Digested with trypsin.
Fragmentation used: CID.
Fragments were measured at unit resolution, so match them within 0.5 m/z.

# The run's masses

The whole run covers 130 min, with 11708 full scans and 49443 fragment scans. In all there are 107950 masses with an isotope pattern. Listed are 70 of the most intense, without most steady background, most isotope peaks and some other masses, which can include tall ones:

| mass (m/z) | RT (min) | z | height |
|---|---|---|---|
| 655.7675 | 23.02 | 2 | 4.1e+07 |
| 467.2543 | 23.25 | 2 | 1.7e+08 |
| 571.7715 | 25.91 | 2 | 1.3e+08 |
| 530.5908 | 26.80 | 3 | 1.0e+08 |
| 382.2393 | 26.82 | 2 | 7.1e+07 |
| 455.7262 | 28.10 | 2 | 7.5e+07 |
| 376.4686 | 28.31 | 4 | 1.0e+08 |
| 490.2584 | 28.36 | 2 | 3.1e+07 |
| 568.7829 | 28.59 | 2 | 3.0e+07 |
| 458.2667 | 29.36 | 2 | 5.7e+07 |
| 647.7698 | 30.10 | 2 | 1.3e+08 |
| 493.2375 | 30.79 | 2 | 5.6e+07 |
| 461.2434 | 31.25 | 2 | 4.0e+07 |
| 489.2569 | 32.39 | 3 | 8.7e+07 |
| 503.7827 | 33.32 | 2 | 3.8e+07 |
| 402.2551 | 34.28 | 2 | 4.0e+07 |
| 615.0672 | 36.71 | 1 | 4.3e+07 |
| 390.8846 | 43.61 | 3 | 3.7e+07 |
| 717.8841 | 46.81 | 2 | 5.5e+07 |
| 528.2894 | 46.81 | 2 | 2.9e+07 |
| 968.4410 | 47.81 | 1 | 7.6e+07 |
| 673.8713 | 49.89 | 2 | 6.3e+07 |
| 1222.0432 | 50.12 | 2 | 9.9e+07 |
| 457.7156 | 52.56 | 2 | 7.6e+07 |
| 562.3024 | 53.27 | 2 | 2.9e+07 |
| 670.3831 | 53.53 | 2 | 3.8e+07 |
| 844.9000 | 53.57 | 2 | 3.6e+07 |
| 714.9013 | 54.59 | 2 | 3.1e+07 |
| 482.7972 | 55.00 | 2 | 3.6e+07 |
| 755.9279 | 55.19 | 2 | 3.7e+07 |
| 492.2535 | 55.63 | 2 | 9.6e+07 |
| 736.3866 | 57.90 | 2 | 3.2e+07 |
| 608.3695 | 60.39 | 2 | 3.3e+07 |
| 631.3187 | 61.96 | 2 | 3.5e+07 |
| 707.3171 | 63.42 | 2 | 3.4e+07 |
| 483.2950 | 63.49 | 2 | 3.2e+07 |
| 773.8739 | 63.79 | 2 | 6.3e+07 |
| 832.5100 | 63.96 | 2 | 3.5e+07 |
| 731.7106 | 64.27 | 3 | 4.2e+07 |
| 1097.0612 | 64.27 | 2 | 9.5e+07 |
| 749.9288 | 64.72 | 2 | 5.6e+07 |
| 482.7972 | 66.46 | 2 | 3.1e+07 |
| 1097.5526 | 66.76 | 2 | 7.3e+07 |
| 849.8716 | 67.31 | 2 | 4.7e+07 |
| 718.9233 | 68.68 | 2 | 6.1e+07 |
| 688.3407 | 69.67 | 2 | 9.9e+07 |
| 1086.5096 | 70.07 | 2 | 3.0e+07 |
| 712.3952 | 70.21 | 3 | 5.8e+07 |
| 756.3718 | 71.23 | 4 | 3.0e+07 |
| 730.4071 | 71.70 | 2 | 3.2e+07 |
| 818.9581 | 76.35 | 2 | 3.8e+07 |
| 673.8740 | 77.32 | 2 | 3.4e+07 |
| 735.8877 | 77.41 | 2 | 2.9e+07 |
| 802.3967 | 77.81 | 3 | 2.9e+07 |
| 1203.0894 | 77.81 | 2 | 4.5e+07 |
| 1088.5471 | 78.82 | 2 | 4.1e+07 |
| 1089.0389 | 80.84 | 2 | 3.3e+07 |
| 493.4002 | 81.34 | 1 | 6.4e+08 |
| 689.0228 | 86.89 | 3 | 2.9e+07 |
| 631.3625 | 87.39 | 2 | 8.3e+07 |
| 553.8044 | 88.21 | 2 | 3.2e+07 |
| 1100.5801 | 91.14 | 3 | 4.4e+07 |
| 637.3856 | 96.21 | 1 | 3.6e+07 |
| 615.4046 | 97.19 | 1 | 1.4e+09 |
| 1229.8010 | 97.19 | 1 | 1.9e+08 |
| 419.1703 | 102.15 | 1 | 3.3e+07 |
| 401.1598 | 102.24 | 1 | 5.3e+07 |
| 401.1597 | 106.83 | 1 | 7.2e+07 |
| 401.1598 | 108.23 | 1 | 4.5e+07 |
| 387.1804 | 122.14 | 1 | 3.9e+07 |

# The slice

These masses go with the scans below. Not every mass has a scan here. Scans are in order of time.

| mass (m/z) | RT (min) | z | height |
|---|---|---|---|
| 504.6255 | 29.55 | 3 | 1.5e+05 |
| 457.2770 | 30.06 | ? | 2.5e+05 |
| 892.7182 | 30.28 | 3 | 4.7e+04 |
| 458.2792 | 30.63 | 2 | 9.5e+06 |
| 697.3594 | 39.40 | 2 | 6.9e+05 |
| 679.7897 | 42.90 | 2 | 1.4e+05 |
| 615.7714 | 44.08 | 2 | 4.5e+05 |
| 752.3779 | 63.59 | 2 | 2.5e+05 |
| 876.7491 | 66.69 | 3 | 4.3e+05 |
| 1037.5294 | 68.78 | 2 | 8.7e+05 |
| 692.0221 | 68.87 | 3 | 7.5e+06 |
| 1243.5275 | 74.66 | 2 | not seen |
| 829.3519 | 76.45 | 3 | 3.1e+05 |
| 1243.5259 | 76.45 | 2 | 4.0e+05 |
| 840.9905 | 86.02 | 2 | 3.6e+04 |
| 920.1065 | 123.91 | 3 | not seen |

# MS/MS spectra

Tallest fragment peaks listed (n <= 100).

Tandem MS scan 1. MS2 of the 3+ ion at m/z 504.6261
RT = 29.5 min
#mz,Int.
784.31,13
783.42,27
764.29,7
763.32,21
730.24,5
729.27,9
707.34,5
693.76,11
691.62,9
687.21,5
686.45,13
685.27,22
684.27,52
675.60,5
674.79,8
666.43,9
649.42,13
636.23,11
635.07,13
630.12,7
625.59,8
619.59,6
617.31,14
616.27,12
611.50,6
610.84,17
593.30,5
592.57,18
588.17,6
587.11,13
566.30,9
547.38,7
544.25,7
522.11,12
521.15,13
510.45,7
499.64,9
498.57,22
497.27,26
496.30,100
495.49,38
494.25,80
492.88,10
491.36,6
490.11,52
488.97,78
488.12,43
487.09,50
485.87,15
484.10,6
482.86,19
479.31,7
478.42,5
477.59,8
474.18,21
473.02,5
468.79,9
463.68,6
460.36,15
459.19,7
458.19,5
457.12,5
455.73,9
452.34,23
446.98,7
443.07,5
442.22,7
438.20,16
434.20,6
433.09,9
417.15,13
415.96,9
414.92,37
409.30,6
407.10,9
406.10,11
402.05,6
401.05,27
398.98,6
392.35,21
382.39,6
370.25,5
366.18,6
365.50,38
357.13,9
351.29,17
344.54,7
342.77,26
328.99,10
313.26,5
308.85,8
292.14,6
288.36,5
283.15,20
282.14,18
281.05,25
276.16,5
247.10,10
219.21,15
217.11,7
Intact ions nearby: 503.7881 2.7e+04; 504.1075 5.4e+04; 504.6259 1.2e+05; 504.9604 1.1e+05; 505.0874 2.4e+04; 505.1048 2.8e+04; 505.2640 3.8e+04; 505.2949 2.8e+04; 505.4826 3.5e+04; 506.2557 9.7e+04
Fragment matches: 496.30 -> b8++; 684.27 -> y5+; 365.50 -> b6++; 414.92 -> b7++; 783.42 -> y6+; 685.27 -> y5+ isotope; 392.35 -> y6++ or a3+; 610.84 -> y10++; 635.07 -> b10++; 784.31 -> y6+ isotope; 521.15 -> y4+; 616.27 -> b5+; 308.85 -> b5++; 292.14 -> b2+
Ranking:
#1 YKKPVIVYNYPK (confident)

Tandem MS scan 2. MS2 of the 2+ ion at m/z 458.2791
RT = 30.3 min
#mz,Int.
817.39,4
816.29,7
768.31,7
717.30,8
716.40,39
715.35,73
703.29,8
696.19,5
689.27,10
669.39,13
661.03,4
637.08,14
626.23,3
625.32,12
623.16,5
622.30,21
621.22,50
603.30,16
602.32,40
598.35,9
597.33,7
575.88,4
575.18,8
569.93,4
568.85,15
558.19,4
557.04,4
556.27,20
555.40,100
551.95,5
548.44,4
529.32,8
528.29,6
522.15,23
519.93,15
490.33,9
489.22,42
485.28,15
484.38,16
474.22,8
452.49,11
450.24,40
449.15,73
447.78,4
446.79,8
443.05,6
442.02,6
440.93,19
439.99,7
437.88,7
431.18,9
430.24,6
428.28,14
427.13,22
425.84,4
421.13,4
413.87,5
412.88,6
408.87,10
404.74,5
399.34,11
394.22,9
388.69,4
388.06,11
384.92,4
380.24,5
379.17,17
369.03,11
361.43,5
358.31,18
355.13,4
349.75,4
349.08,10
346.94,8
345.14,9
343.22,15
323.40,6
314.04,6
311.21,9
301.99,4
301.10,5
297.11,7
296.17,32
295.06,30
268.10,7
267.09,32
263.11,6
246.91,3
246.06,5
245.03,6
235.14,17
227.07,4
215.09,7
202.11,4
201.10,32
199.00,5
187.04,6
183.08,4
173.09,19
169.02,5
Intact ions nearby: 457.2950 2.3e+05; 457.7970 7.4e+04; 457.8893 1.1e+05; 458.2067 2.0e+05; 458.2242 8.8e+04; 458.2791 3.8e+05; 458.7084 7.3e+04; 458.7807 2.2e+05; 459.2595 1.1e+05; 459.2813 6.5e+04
Fragment matches: 449.15 -> p-H2O++; 715.35 -> y7+; 489.22 -> y5+; 602.32 -> y6+; 716.40 -> y7+ isotope; 201.10 -> b2+; 296.17 -> b3-H2O+; 427.13 -> b4+; 173.09 -> a2+; 358.31 -> y7++; 603.30 -> y6+ isotope; 625.32 -> b6+; 388.06 -> y4+; 408.87 -> y8++; 490.33 -> y5+ isotope; 187.04 -> y2-NH3+; 528.29 -> b5+; 183.08 -> b2-H2O+; 626.23 -> b6+ isotope
Ranking:
#1 VTLITPSGK (likely)

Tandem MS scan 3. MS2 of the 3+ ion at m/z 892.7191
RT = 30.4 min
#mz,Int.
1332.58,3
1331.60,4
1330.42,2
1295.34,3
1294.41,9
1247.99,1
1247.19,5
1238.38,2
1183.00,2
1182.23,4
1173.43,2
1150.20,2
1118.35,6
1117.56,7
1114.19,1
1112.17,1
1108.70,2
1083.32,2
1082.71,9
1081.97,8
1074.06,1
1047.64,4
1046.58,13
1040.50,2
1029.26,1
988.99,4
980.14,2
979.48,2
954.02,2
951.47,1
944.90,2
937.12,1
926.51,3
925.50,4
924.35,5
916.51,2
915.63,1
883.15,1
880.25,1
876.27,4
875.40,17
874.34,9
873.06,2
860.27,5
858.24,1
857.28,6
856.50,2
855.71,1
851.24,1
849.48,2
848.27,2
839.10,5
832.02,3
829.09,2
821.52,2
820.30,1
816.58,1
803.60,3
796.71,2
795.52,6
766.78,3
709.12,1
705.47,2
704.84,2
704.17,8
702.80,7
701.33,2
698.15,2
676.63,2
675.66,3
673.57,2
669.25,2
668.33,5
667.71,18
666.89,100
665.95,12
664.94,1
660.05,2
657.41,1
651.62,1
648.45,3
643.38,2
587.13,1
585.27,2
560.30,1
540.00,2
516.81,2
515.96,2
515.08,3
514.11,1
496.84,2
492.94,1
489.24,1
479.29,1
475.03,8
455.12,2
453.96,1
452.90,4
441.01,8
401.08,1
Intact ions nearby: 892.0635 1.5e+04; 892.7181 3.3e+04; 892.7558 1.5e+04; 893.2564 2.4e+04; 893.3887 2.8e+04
Fragment matches: 1046.58 -> y20++; 1081.97 -> y21++; 1117.56 -> y22++; 795.52 -> y16++; 924.35 -> y18++; 1182.23 -> y23++; 988.99 -> y19++; 766.78 -> y15++
Ranking:
#1 LAEEAADEEEGDDGNAEKDEAQAAAK (probable)

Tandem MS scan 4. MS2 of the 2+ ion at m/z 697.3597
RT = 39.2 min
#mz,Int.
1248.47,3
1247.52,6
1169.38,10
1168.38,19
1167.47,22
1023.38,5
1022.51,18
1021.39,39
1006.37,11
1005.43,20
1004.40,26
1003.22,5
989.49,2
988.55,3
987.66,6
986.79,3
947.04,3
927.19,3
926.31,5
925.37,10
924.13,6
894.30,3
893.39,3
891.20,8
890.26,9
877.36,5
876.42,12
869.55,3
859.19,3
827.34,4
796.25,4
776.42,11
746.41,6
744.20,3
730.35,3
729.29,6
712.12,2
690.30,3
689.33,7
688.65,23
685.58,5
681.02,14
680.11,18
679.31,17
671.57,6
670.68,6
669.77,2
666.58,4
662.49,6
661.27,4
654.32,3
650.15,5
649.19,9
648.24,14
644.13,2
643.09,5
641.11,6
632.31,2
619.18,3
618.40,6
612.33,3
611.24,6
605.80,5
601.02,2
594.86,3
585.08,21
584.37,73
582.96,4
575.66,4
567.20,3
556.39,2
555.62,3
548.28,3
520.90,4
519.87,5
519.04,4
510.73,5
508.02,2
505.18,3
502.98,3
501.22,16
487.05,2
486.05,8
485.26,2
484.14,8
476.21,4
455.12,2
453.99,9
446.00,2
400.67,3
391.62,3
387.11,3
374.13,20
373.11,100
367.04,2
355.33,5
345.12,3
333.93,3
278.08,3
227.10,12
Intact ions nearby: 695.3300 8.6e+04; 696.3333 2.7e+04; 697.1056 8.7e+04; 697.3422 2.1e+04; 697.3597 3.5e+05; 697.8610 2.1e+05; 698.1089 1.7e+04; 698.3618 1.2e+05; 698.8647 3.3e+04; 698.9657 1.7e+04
Fragment matches: 373.11 -> y3+; 584.37 -> y9++; 1021.39 -> b8+; 1004.40 -> y8+; 1167.47 -> y9+; 374.13 -> y3+ isotope; 1005.43 -> y8+ isotope; 1168.38 -> y9+ isotope; 1022.51 -> b8+ isotope; 501.22 -> y4+; 648.24 -> y5+; 876.42 -> b7-NH3+; 227.10 -> b2+; 776.42 -> y6+; 890.26 -> y7+; 484.14 -> y4-NH3+; 746.41 -> b6+; 1247.52 -> b10+; 618.40 -> b5+; 729.29 -> b6-NH3+; 877.36 -> b7-NH3+ isotope; 476.21 -> a4+; 1248.47 -> b10+ isotope; 730.35 -> b6-NH3+ isotope; 893.39 -> b7+; 485.26 -> y4-NH3+ isotope
Ranking:
#1 LIYNNQFQPEK (confident)

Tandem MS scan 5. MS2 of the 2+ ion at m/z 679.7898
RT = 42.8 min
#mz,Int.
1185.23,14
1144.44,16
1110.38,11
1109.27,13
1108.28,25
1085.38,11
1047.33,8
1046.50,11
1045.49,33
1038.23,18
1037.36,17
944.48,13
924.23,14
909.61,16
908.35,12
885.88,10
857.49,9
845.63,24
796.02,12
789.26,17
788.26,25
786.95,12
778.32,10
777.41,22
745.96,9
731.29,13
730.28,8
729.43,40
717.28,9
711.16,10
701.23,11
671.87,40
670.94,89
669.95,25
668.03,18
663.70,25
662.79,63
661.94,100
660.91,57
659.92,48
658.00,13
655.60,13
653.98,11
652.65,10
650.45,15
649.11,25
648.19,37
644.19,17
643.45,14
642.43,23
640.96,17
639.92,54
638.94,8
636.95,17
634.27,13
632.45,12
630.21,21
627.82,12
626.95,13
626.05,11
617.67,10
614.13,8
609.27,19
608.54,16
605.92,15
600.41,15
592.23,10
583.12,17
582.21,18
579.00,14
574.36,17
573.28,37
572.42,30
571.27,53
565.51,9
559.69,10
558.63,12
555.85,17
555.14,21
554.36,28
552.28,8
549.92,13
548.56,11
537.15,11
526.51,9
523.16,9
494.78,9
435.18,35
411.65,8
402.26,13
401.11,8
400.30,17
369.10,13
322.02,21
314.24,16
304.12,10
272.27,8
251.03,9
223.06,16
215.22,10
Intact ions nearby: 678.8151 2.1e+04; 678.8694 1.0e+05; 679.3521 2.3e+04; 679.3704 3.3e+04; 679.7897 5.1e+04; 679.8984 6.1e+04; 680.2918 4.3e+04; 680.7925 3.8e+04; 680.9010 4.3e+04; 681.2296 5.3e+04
Fragment matches: 670.94 -> p-H2O++; 648.19 -> y5+; 435.18 -> y3+; 1108.28 -> y9+; 777.41 -> y6+; 322.02 -> b3+; 582.21 -> b5+; 1037.36 -> y8+; 223.06 -> a2+; 924.23 -> b8+; 1109.27 -> y9+ isotope; 908.35 -> y7+; 304.12 -> y2+ or b3-H2O+; 711.16 -> b6+; 778.32 -> y6+ isotope; 251.03 -> b2+
Ranking:
#1 SYAEMENVMER (confident)

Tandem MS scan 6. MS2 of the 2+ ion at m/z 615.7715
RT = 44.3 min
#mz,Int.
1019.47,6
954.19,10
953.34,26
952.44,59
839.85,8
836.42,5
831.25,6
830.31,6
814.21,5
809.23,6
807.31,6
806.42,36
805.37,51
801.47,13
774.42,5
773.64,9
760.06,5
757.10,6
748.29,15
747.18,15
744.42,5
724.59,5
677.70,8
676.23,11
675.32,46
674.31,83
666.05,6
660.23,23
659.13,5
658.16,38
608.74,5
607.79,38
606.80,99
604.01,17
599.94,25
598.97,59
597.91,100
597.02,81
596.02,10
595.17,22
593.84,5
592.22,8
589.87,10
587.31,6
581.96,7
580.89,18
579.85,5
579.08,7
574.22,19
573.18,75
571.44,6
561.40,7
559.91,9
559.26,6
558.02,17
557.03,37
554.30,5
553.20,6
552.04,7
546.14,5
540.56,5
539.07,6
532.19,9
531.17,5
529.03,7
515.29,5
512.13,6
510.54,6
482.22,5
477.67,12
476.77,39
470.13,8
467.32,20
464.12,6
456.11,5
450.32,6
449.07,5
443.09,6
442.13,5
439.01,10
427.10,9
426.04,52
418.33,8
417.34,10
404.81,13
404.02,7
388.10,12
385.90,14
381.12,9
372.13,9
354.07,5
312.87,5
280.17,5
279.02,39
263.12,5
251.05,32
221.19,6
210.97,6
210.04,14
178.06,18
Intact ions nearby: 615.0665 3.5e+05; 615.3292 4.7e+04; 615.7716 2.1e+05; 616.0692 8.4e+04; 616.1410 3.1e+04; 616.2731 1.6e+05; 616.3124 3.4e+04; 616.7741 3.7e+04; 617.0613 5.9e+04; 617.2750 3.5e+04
Fragment matches: 606.80 -> p-H2O++; 674.31 -> y6+; 573.18 -> y5+; 952.44 -> y8+; 426.04 -> b3+; 805.37 -> y7+; 675.32 -> y6+ isotope; 476.77 -> y8++; 279.02 -> b2+; 658.16 -> b5+; 557.03 -> b4+; 251.05 -> a2+; 953.34 -> y8+ isotope; 574.22 -> y5+ isotope; 558.02 -> b4+ isotope; 427.10 -> b3+ isotope; 539.07 -> b4-H2O+; 659.13 -> b5+ isotope
Ranking:
#1 DYFMTPEEAK (likely)

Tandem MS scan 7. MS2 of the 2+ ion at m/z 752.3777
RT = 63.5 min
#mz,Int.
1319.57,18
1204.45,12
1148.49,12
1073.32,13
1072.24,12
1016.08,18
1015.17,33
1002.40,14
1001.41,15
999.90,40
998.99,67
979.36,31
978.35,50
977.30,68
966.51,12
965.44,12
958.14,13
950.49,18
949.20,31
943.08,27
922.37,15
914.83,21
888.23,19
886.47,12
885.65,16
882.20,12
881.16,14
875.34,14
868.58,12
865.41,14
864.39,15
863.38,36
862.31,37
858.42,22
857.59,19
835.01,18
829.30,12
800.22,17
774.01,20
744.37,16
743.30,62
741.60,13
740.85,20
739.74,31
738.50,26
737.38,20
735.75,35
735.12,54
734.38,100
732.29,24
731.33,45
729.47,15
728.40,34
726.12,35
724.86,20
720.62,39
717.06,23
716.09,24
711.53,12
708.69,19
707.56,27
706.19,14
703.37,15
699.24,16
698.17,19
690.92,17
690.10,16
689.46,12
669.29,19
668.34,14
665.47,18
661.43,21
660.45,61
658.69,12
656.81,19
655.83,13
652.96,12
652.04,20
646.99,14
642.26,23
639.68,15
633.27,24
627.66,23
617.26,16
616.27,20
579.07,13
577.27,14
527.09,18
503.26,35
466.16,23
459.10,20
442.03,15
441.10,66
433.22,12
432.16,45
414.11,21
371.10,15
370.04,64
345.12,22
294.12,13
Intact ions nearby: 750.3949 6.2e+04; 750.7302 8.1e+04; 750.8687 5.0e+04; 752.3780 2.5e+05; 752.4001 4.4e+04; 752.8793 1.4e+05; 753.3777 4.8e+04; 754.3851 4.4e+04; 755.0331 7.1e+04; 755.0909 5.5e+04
Fragment matches: 977.30 -> y9+; 743.30 -> p-H2O++; 660.45 -> y13++; 978.35 -> y9+ isotope; 432.16 -> y4+; 731.33 -> y7+; 862.31 -> y8+; 503.26 -> y5+; 732.29 -> y7+ isotope; 642.26 -> b7+; 345.12 -> y3+; 414.11 -> b5+; 616.27 -> y6+; 888.23 -> b9+; 527.09 -> b6+; 1319.57 -> y13+; 1001.41 -> b10+; 433.22 -> y4+ isotope; 1204.45 -> y12+
Ranking:
#1 AIDGGLDMDLASGLR (confident)

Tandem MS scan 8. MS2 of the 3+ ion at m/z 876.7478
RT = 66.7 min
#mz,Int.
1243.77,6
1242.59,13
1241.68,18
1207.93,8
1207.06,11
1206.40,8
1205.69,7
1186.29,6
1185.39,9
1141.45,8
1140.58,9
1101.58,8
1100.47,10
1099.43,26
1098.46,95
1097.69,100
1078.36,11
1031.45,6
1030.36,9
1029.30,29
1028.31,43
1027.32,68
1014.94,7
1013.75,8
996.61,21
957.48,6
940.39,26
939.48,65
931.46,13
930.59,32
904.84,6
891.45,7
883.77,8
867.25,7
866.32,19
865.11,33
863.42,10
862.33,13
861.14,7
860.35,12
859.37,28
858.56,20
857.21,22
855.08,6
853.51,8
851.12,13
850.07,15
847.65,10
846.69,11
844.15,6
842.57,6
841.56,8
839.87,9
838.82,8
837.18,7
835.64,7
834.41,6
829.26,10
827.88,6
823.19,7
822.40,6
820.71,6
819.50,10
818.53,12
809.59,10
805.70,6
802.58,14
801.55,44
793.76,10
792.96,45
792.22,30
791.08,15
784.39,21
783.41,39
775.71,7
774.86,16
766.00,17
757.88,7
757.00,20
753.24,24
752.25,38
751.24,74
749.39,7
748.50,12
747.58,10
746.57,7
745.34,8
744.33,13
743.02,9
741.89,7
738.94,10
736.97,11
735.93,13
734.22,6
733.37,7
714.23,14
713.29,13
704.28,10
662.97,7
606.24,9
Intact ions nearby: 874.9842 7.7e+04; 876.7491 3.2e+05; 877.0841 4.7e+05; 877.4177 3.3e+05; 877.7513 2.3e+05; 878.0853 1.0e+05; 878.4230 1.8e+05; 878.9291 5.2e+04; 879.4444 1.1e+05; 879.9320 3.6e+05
Fragment matches: 751.24 -> y7+; 1027.32 -> y9+; 939.48 -> b17++; 801.55 -> b15++; 1028.31 -> y9+ isotope; 752.25 -> y7+ isotope; 930.59 -> b17-H2O++; 1241.68 -> b23++ or b11+; 766.00 -> b14++; 862.33 -> y8-H2O+; 829.26 -> b7+; 1185.39 -> y11+; 1140.58 -> b21++; 733.37 -> y7-H2O+; 1186.29 -> y11+ isotope
Ranking:
#1 AYHEQLSVAEITTSAFEPSSMMAK (probable)

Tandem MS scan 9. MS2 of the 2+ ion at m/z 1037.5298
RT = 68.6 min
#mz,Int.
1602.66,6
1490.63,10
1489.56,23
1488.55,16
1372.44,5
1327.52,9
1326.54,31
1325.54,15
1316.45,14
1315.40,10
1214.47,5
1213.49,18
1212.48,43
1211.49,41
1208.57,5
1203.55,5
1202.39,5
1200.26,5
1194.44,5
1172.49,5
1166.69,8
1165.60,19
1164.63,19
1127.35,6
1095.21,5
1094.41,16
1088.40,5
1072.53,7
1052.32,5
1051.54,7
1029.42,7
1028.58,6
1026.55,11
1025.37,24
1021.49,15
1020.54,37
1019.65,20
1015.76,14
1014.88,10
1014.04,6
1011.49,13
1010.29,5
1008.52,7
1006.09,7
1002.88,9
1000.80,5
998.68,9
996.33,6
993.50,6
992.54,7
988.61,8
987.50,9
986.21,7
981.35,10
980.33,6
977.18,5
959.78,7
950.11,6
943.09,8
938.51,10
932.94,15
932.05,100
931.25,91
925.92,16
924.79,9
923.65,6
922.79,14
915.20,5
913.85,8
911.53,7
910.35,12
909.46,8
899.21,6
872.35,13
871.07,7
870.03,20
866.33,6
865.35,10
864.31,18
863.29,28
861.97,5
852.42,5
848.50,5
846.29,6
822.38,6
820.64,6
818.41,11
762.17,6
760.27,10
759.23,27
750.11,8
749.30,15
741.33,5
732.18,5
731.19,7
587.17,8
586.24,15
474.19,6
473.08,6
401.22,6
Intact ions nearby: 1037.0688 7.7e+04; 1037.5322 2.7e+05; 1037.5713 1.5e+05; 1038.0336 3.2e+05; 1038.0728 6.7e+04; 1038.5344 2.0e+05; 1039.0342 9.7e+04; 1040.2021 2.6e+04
Fragment matches: 1211.49 -> y10+; 863.29 -> b7+; 759.23 -> y6+; 870.03 -> y14++; 864.31 -> b7+ isotope; 1488.55 -> y12+; 1325.54 -> y11+; 586.24 -> b5+; 749.30 -> b6+; 872.35 -> y7+; 1315.40 -> b11+; 760.27 -> y6+ isotope; 750.11 -> b6+ isotope; 731.19 -> b6-H2O+; 846.29 -> b7-NH3+; 401.22 -> y3+; 473.08 -> b4+; 1194.44 -> y10-NH3+; 1202.39 -> b10+; 1372.44 -> b12+; 741.33 -> y6-H2O+; 1203.55 -> b10+ isotope; 1088.40 -> b9+
Ranking:
#1 ATYHLYNPQNIGWDLLR (confident)

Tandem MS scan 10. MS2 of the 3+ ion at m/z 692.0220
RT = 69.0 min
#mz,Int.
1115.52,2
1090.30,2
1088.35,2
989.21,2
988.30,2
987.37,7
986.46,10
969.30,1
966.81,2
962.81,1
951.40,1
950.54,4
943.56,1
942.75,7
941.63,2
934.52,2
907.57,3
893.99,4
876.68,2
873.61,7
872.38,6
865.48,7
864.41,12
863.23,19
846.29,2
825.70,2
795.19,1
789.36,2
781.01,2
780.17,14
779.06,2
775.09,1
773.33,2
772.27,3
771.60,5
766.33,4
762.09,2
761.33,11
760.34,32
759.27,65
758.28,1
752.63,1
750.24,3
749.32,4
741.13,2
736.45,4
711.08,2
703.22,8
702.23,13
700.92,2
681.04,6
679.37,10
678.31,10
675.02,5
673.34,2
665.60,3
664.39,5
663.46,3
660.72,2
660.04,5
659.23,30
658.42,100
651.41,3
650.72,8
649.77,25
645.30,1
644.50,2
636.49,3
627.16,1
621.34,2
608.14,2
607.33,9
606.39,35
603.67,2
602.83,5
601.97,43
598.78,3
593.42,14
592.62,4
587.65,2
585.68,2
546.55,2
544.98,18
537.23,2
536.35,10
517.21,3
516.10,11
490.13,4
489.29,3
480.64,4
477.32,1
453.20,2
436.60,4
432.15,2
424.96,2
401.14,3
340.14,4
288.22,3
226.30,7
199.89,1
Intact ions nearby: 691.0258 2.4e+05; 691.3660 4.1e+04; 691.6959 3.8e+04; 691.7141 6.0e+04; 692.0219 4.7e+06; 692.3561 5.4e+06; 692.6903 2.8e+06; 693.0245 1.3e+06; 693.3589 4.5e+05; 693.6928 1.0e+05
Same neutral mass as scan 9, at another charge and at about the same time. Shared peaks include that scan's b6+, b7+, b9+, y3+, y6+ and y7+.
Fragment matches: 658.42 -> b11++; 759.27 -> y6+; 601.97 -> b10++; 606.39 -> y10++; 760.34 -> y6+ isotope; 649.77 -> b11-NH3++ or b11-H2O++; 863.23 -> b7+; 544.98 -> b9++; 780.17 -> b13++; 702.23 -> y5+; 864.41 -> b7+ isotope; 516.10 -> y4+; 986.46 -> y8+; 678.31 -> b12-NH3++ or b12-H2O++; 987.37 -> y8+ isotope; 872.38 -> y7+; 749.32 -> b6+; 436.60 -> y7++; 893.99 -> b15++; 480.64 -> b8++; 517.21 -> y4+ isotope; 288.22 -> y2+; 750.24 -> b6+ isotope; 401.14 -> y3+; 663.46 -> y11++; 1088.35 -> b9+
Ranking:
#1 ATYHLYNPQNIGWDLLR (confident)

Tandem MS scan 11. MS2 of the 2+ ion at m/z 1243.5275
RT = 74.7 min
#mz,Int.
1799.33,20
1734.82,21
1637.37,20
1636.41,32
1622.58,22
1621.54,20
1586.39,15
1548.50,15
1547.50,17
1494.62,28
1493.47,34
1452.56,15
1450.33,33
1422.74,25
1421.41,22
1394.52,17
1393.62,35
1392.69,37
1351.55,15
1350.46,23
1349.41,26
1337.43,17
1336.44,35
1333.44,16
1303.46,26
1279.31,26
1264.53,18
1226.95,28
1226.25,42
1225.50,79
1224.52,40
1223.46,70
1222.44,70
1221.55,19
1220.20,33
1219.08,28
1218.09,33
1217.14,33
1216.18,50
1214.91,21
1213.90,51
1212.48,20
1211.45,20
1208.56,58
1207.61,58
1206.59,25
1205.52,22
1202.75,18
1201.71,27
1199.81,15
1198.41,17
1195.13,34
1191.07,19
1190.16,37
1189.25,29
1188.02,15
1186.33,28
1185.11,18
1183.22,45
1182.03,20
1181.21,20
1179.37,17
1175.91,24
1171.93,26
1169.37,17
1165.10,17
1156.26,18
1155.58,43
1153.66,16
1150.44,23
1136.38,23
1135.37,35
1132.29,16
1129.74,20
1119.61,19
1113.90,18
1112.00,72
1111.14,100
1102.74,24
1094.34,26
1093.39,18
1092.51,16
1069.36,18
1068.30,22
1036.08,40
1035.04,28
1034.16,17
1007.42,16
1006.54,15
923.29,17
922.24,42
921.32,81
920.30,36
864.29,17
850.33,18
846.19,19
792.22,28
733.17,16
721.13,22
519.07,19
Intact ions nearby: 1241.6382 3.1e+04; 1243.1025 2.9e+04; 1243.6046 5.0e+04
Fragment matches: 1207.61 -> b11+; 920.30 -> y10+; 1336.44 -> y14+; 1450.33 -> y15+; 1636.41 -> y17+; 792.22 -> y8+; 1279.31 -> y13+; 1150.44 -> b10+; 721.13 -> y7+; 1637.37 -> y17+ isotope; 846.19 -> y9-NH3+; 519.07 -> y5+; 850.33 -> b7+; 1179.37 -> a11+; 1337.43 -> y14+ isotope; 1132.29 -> b10-H2O+
Ranking:
#1 DLVDIMYGENGPDFGAASDGDGDR (confident)

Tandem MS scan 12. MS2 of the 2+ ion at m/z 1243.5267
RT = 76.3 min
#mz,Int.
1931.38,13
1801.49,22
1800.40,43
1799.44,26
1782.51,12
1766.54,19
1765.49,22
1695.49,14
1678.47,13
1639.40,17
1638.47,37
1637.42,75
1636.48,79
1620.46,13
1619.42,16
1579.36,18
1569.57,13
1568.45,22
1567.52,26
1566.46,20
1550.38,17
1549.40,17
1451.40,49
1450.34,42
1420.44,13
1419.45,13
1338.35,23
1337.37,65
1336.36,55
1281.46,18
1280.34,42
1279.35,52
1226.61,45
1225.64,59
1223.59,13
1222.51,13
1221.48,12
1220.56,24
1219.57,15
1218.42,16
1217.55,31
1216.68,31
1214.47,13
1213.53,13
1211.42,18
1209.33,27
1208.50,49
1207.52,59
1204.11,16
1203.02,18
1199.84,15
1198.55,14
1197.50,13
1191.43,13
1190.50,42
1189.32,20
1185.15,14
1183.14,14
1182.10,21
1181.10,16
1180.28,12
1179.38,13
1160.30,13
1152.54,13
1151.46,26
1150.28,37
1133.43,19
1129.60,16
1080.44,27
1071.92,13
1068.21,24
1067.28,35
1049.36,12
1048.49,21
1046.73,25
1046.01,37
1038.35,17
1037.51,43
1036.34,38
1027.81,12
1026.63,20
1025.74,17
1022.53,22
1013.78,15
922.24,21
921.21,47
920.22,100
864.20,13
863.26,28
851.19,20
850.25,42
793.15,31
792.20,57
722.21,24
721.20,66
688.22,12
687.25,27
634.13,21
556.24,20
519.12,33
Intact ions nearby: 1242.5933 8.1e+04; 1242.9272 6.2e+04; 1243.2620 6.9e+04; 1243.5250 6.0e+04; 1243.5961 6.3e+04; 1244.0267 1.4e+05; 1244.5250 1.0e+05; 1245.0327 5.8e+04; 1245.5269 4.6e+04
Same precursor as scan 11, but 2 min later. The peaks in common include that scan's y5+, y7+, y8+, y10+, y13+, y14+, y15+ and y17+.
Fragment matches: 920.22 -> y10+; 1636.48 -> y17+; 1637.42 -> y17+ isotope; 721.20 -> y7+; 1207.52 -> b11+; 792.20 -> y8+; 1336.36 -> y14+; 1279.35 -> y13+; 1208.50 -> b11+ isotope; 921.21 -> y10+ isotope; 1450.34 -> y15+; 850.25 -> b7+; 1280.34 -> y13+ isotope; 1036.34 -> b9+; 1150.28 -> b10+; 1067.28 -> y11+; 519.12 -> y5+; 793.15 -> y8+ isotope; 863.26 -> y9+; 687.25 -> b6+; 1799.44 -> y18+; 1151.46 -> b10+ isotope; 1068.21 -> y11+ isotope; 722.21 -> y7+ isotope; 1765.49 -> b17+; 1022.53 -> y20++; 634.13 -> y6+; 556.24 -> b5+; 1566.46 -> b14+; 851.19 -> b7+ isotope; 1189.32 -> b11-H2O+; 1766.54 -> b17+ isotope; 1133.43 -> b10-NH3+; 1579.36 -> y16+; 1129.60 -> y22++; 1420.44 -> b13+ isotope; 864.20 -> y9+ isotope; 1419.45 -> b13+; 1179.38 -> a11+; 1782.51 -> y18-NH3+; 688.22 -> b6+ isotope
Ranking:
#1 DLVDIMYGENGPDFGAASDGDGDR (confident)

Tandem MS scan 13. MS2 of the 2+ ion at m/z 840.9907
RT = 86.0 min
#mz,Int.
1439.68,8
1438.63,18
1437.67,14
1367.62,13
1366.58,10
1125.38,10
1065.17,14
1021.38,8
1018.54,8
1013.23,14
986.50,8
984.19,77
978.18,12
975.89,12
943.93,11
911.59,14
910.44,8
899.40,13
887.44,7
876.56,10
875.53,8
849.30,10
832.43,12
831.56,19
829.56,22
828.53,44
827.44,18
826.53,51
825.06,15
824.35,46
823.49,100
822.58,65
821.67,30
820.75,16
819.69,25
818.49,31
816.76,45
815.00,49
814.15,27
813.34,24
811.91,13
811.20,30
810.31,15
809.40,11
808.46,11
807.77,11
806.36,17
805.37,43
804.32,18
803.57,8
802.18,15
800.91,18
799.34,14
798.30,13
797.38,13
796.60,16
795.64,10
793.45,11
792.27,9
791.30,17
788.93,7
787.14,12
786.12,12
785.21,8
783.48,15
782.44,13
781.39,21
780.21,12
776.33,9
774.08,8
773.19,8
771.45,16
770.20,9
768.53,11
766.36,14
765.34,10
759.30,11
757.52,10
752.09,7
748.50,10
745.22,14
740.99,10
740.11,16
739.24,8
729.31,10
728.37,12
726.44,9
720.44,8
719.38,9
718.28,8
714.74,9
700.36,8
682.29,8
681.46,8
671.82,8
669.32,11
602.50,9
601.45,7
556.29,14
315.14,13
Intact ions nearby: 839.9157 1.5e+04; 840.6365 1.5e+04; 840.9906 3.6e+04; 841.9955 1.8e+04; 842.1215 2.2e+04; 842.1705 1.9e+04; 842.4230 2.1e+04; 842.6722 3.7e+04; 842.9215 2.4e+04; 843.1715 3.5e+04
Fragment matches: 805.37 -> y16++; 771.45 -> b8+; 1437.67 -> b15+; 556.29 -> y5+; 315.14 -> y3+; 899.40 -> b10+; 669.32 -> y6+; 1366.58 -> b14+; 770.20 -> y15++; 700.36 -> b7+; 910.44 -> y9+; 601.45 -> b6+
Ranking:
#1 AAMDIVVAAGLLQLAPK (confident)

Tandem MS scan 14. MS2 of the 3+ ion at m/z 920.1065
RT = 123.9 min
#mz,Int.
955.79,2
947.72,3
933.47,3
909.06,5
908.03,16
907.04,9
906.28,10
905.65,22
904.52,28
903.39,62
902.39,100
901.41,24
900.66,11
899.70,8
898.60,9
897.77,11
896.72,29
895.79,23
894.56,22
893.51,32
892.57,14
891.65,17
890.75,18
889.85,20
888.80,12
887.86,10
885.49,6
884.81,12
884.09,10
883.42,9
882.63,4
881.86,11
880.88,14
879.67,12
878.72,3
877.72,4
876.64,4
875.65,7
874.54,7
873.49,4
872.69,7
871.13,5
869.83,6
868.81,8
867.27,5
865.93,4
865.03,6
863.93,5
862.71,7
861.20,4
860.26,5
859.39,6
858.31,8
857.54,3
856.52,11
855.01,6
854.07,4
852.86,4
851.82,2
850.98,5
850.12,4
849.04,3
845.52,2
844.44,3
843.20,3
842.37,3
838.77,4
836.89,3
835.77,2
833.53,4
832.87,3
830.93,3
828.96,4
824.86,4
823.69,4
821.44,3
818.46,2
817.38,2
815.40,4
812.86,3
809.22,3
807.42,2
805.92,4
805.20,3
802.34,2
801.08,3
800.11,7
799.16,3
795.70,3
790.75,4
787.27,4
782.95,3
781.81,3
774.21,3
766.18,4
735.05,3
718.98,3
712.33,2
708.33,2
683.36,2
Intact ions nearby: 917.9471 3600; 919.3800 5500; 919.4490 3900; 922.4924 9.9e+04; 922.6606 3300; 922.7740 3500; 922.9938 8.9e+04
Fragment matches: nothing assigned
Ranking: no reliable match

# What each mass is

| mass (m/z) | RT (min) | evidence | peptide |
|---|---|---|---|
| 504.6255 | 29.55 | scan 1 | YKKPVIVYNYPK |
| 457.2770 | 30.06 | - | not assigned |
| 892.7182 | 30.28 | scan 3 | LAEEAADEEEGDDGNAEKDEAQAAAK |
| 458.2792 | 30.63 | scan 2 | VTLITPSGK (uncertain) |
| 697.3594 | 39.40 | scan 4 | LIYNNQFQPEK |
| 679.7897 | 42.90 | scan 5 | SYAEMENVMER |
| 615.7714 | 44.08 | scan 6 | DYFMTPEEAK (uncertain) |
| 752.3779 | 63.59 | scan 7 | AIDGGLDMDLASGLR |
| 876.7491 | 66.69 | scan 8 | AYHEQLSVAEITTSAFEPSSMMAK |
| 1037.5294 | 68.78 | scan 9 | ATYHLYNPQNIGWDLLR |
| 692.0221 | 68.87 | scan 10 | ATYHLYNPQNIGWDLLR |
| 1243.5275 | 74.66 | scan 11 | DLVDIMYGENGPDFGAASDGDGDR |
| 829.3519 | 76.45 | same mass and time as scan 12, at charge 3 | DLVDIMYGENGPDFGAASDGDGDR |
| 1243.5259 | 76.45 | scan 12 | DLVDIMYGENGPDFGAASDGDGDR |
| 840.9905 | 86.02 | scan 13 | AAMDIVVAAGLLQLAPK |
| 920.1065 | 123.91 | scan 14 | not assigned |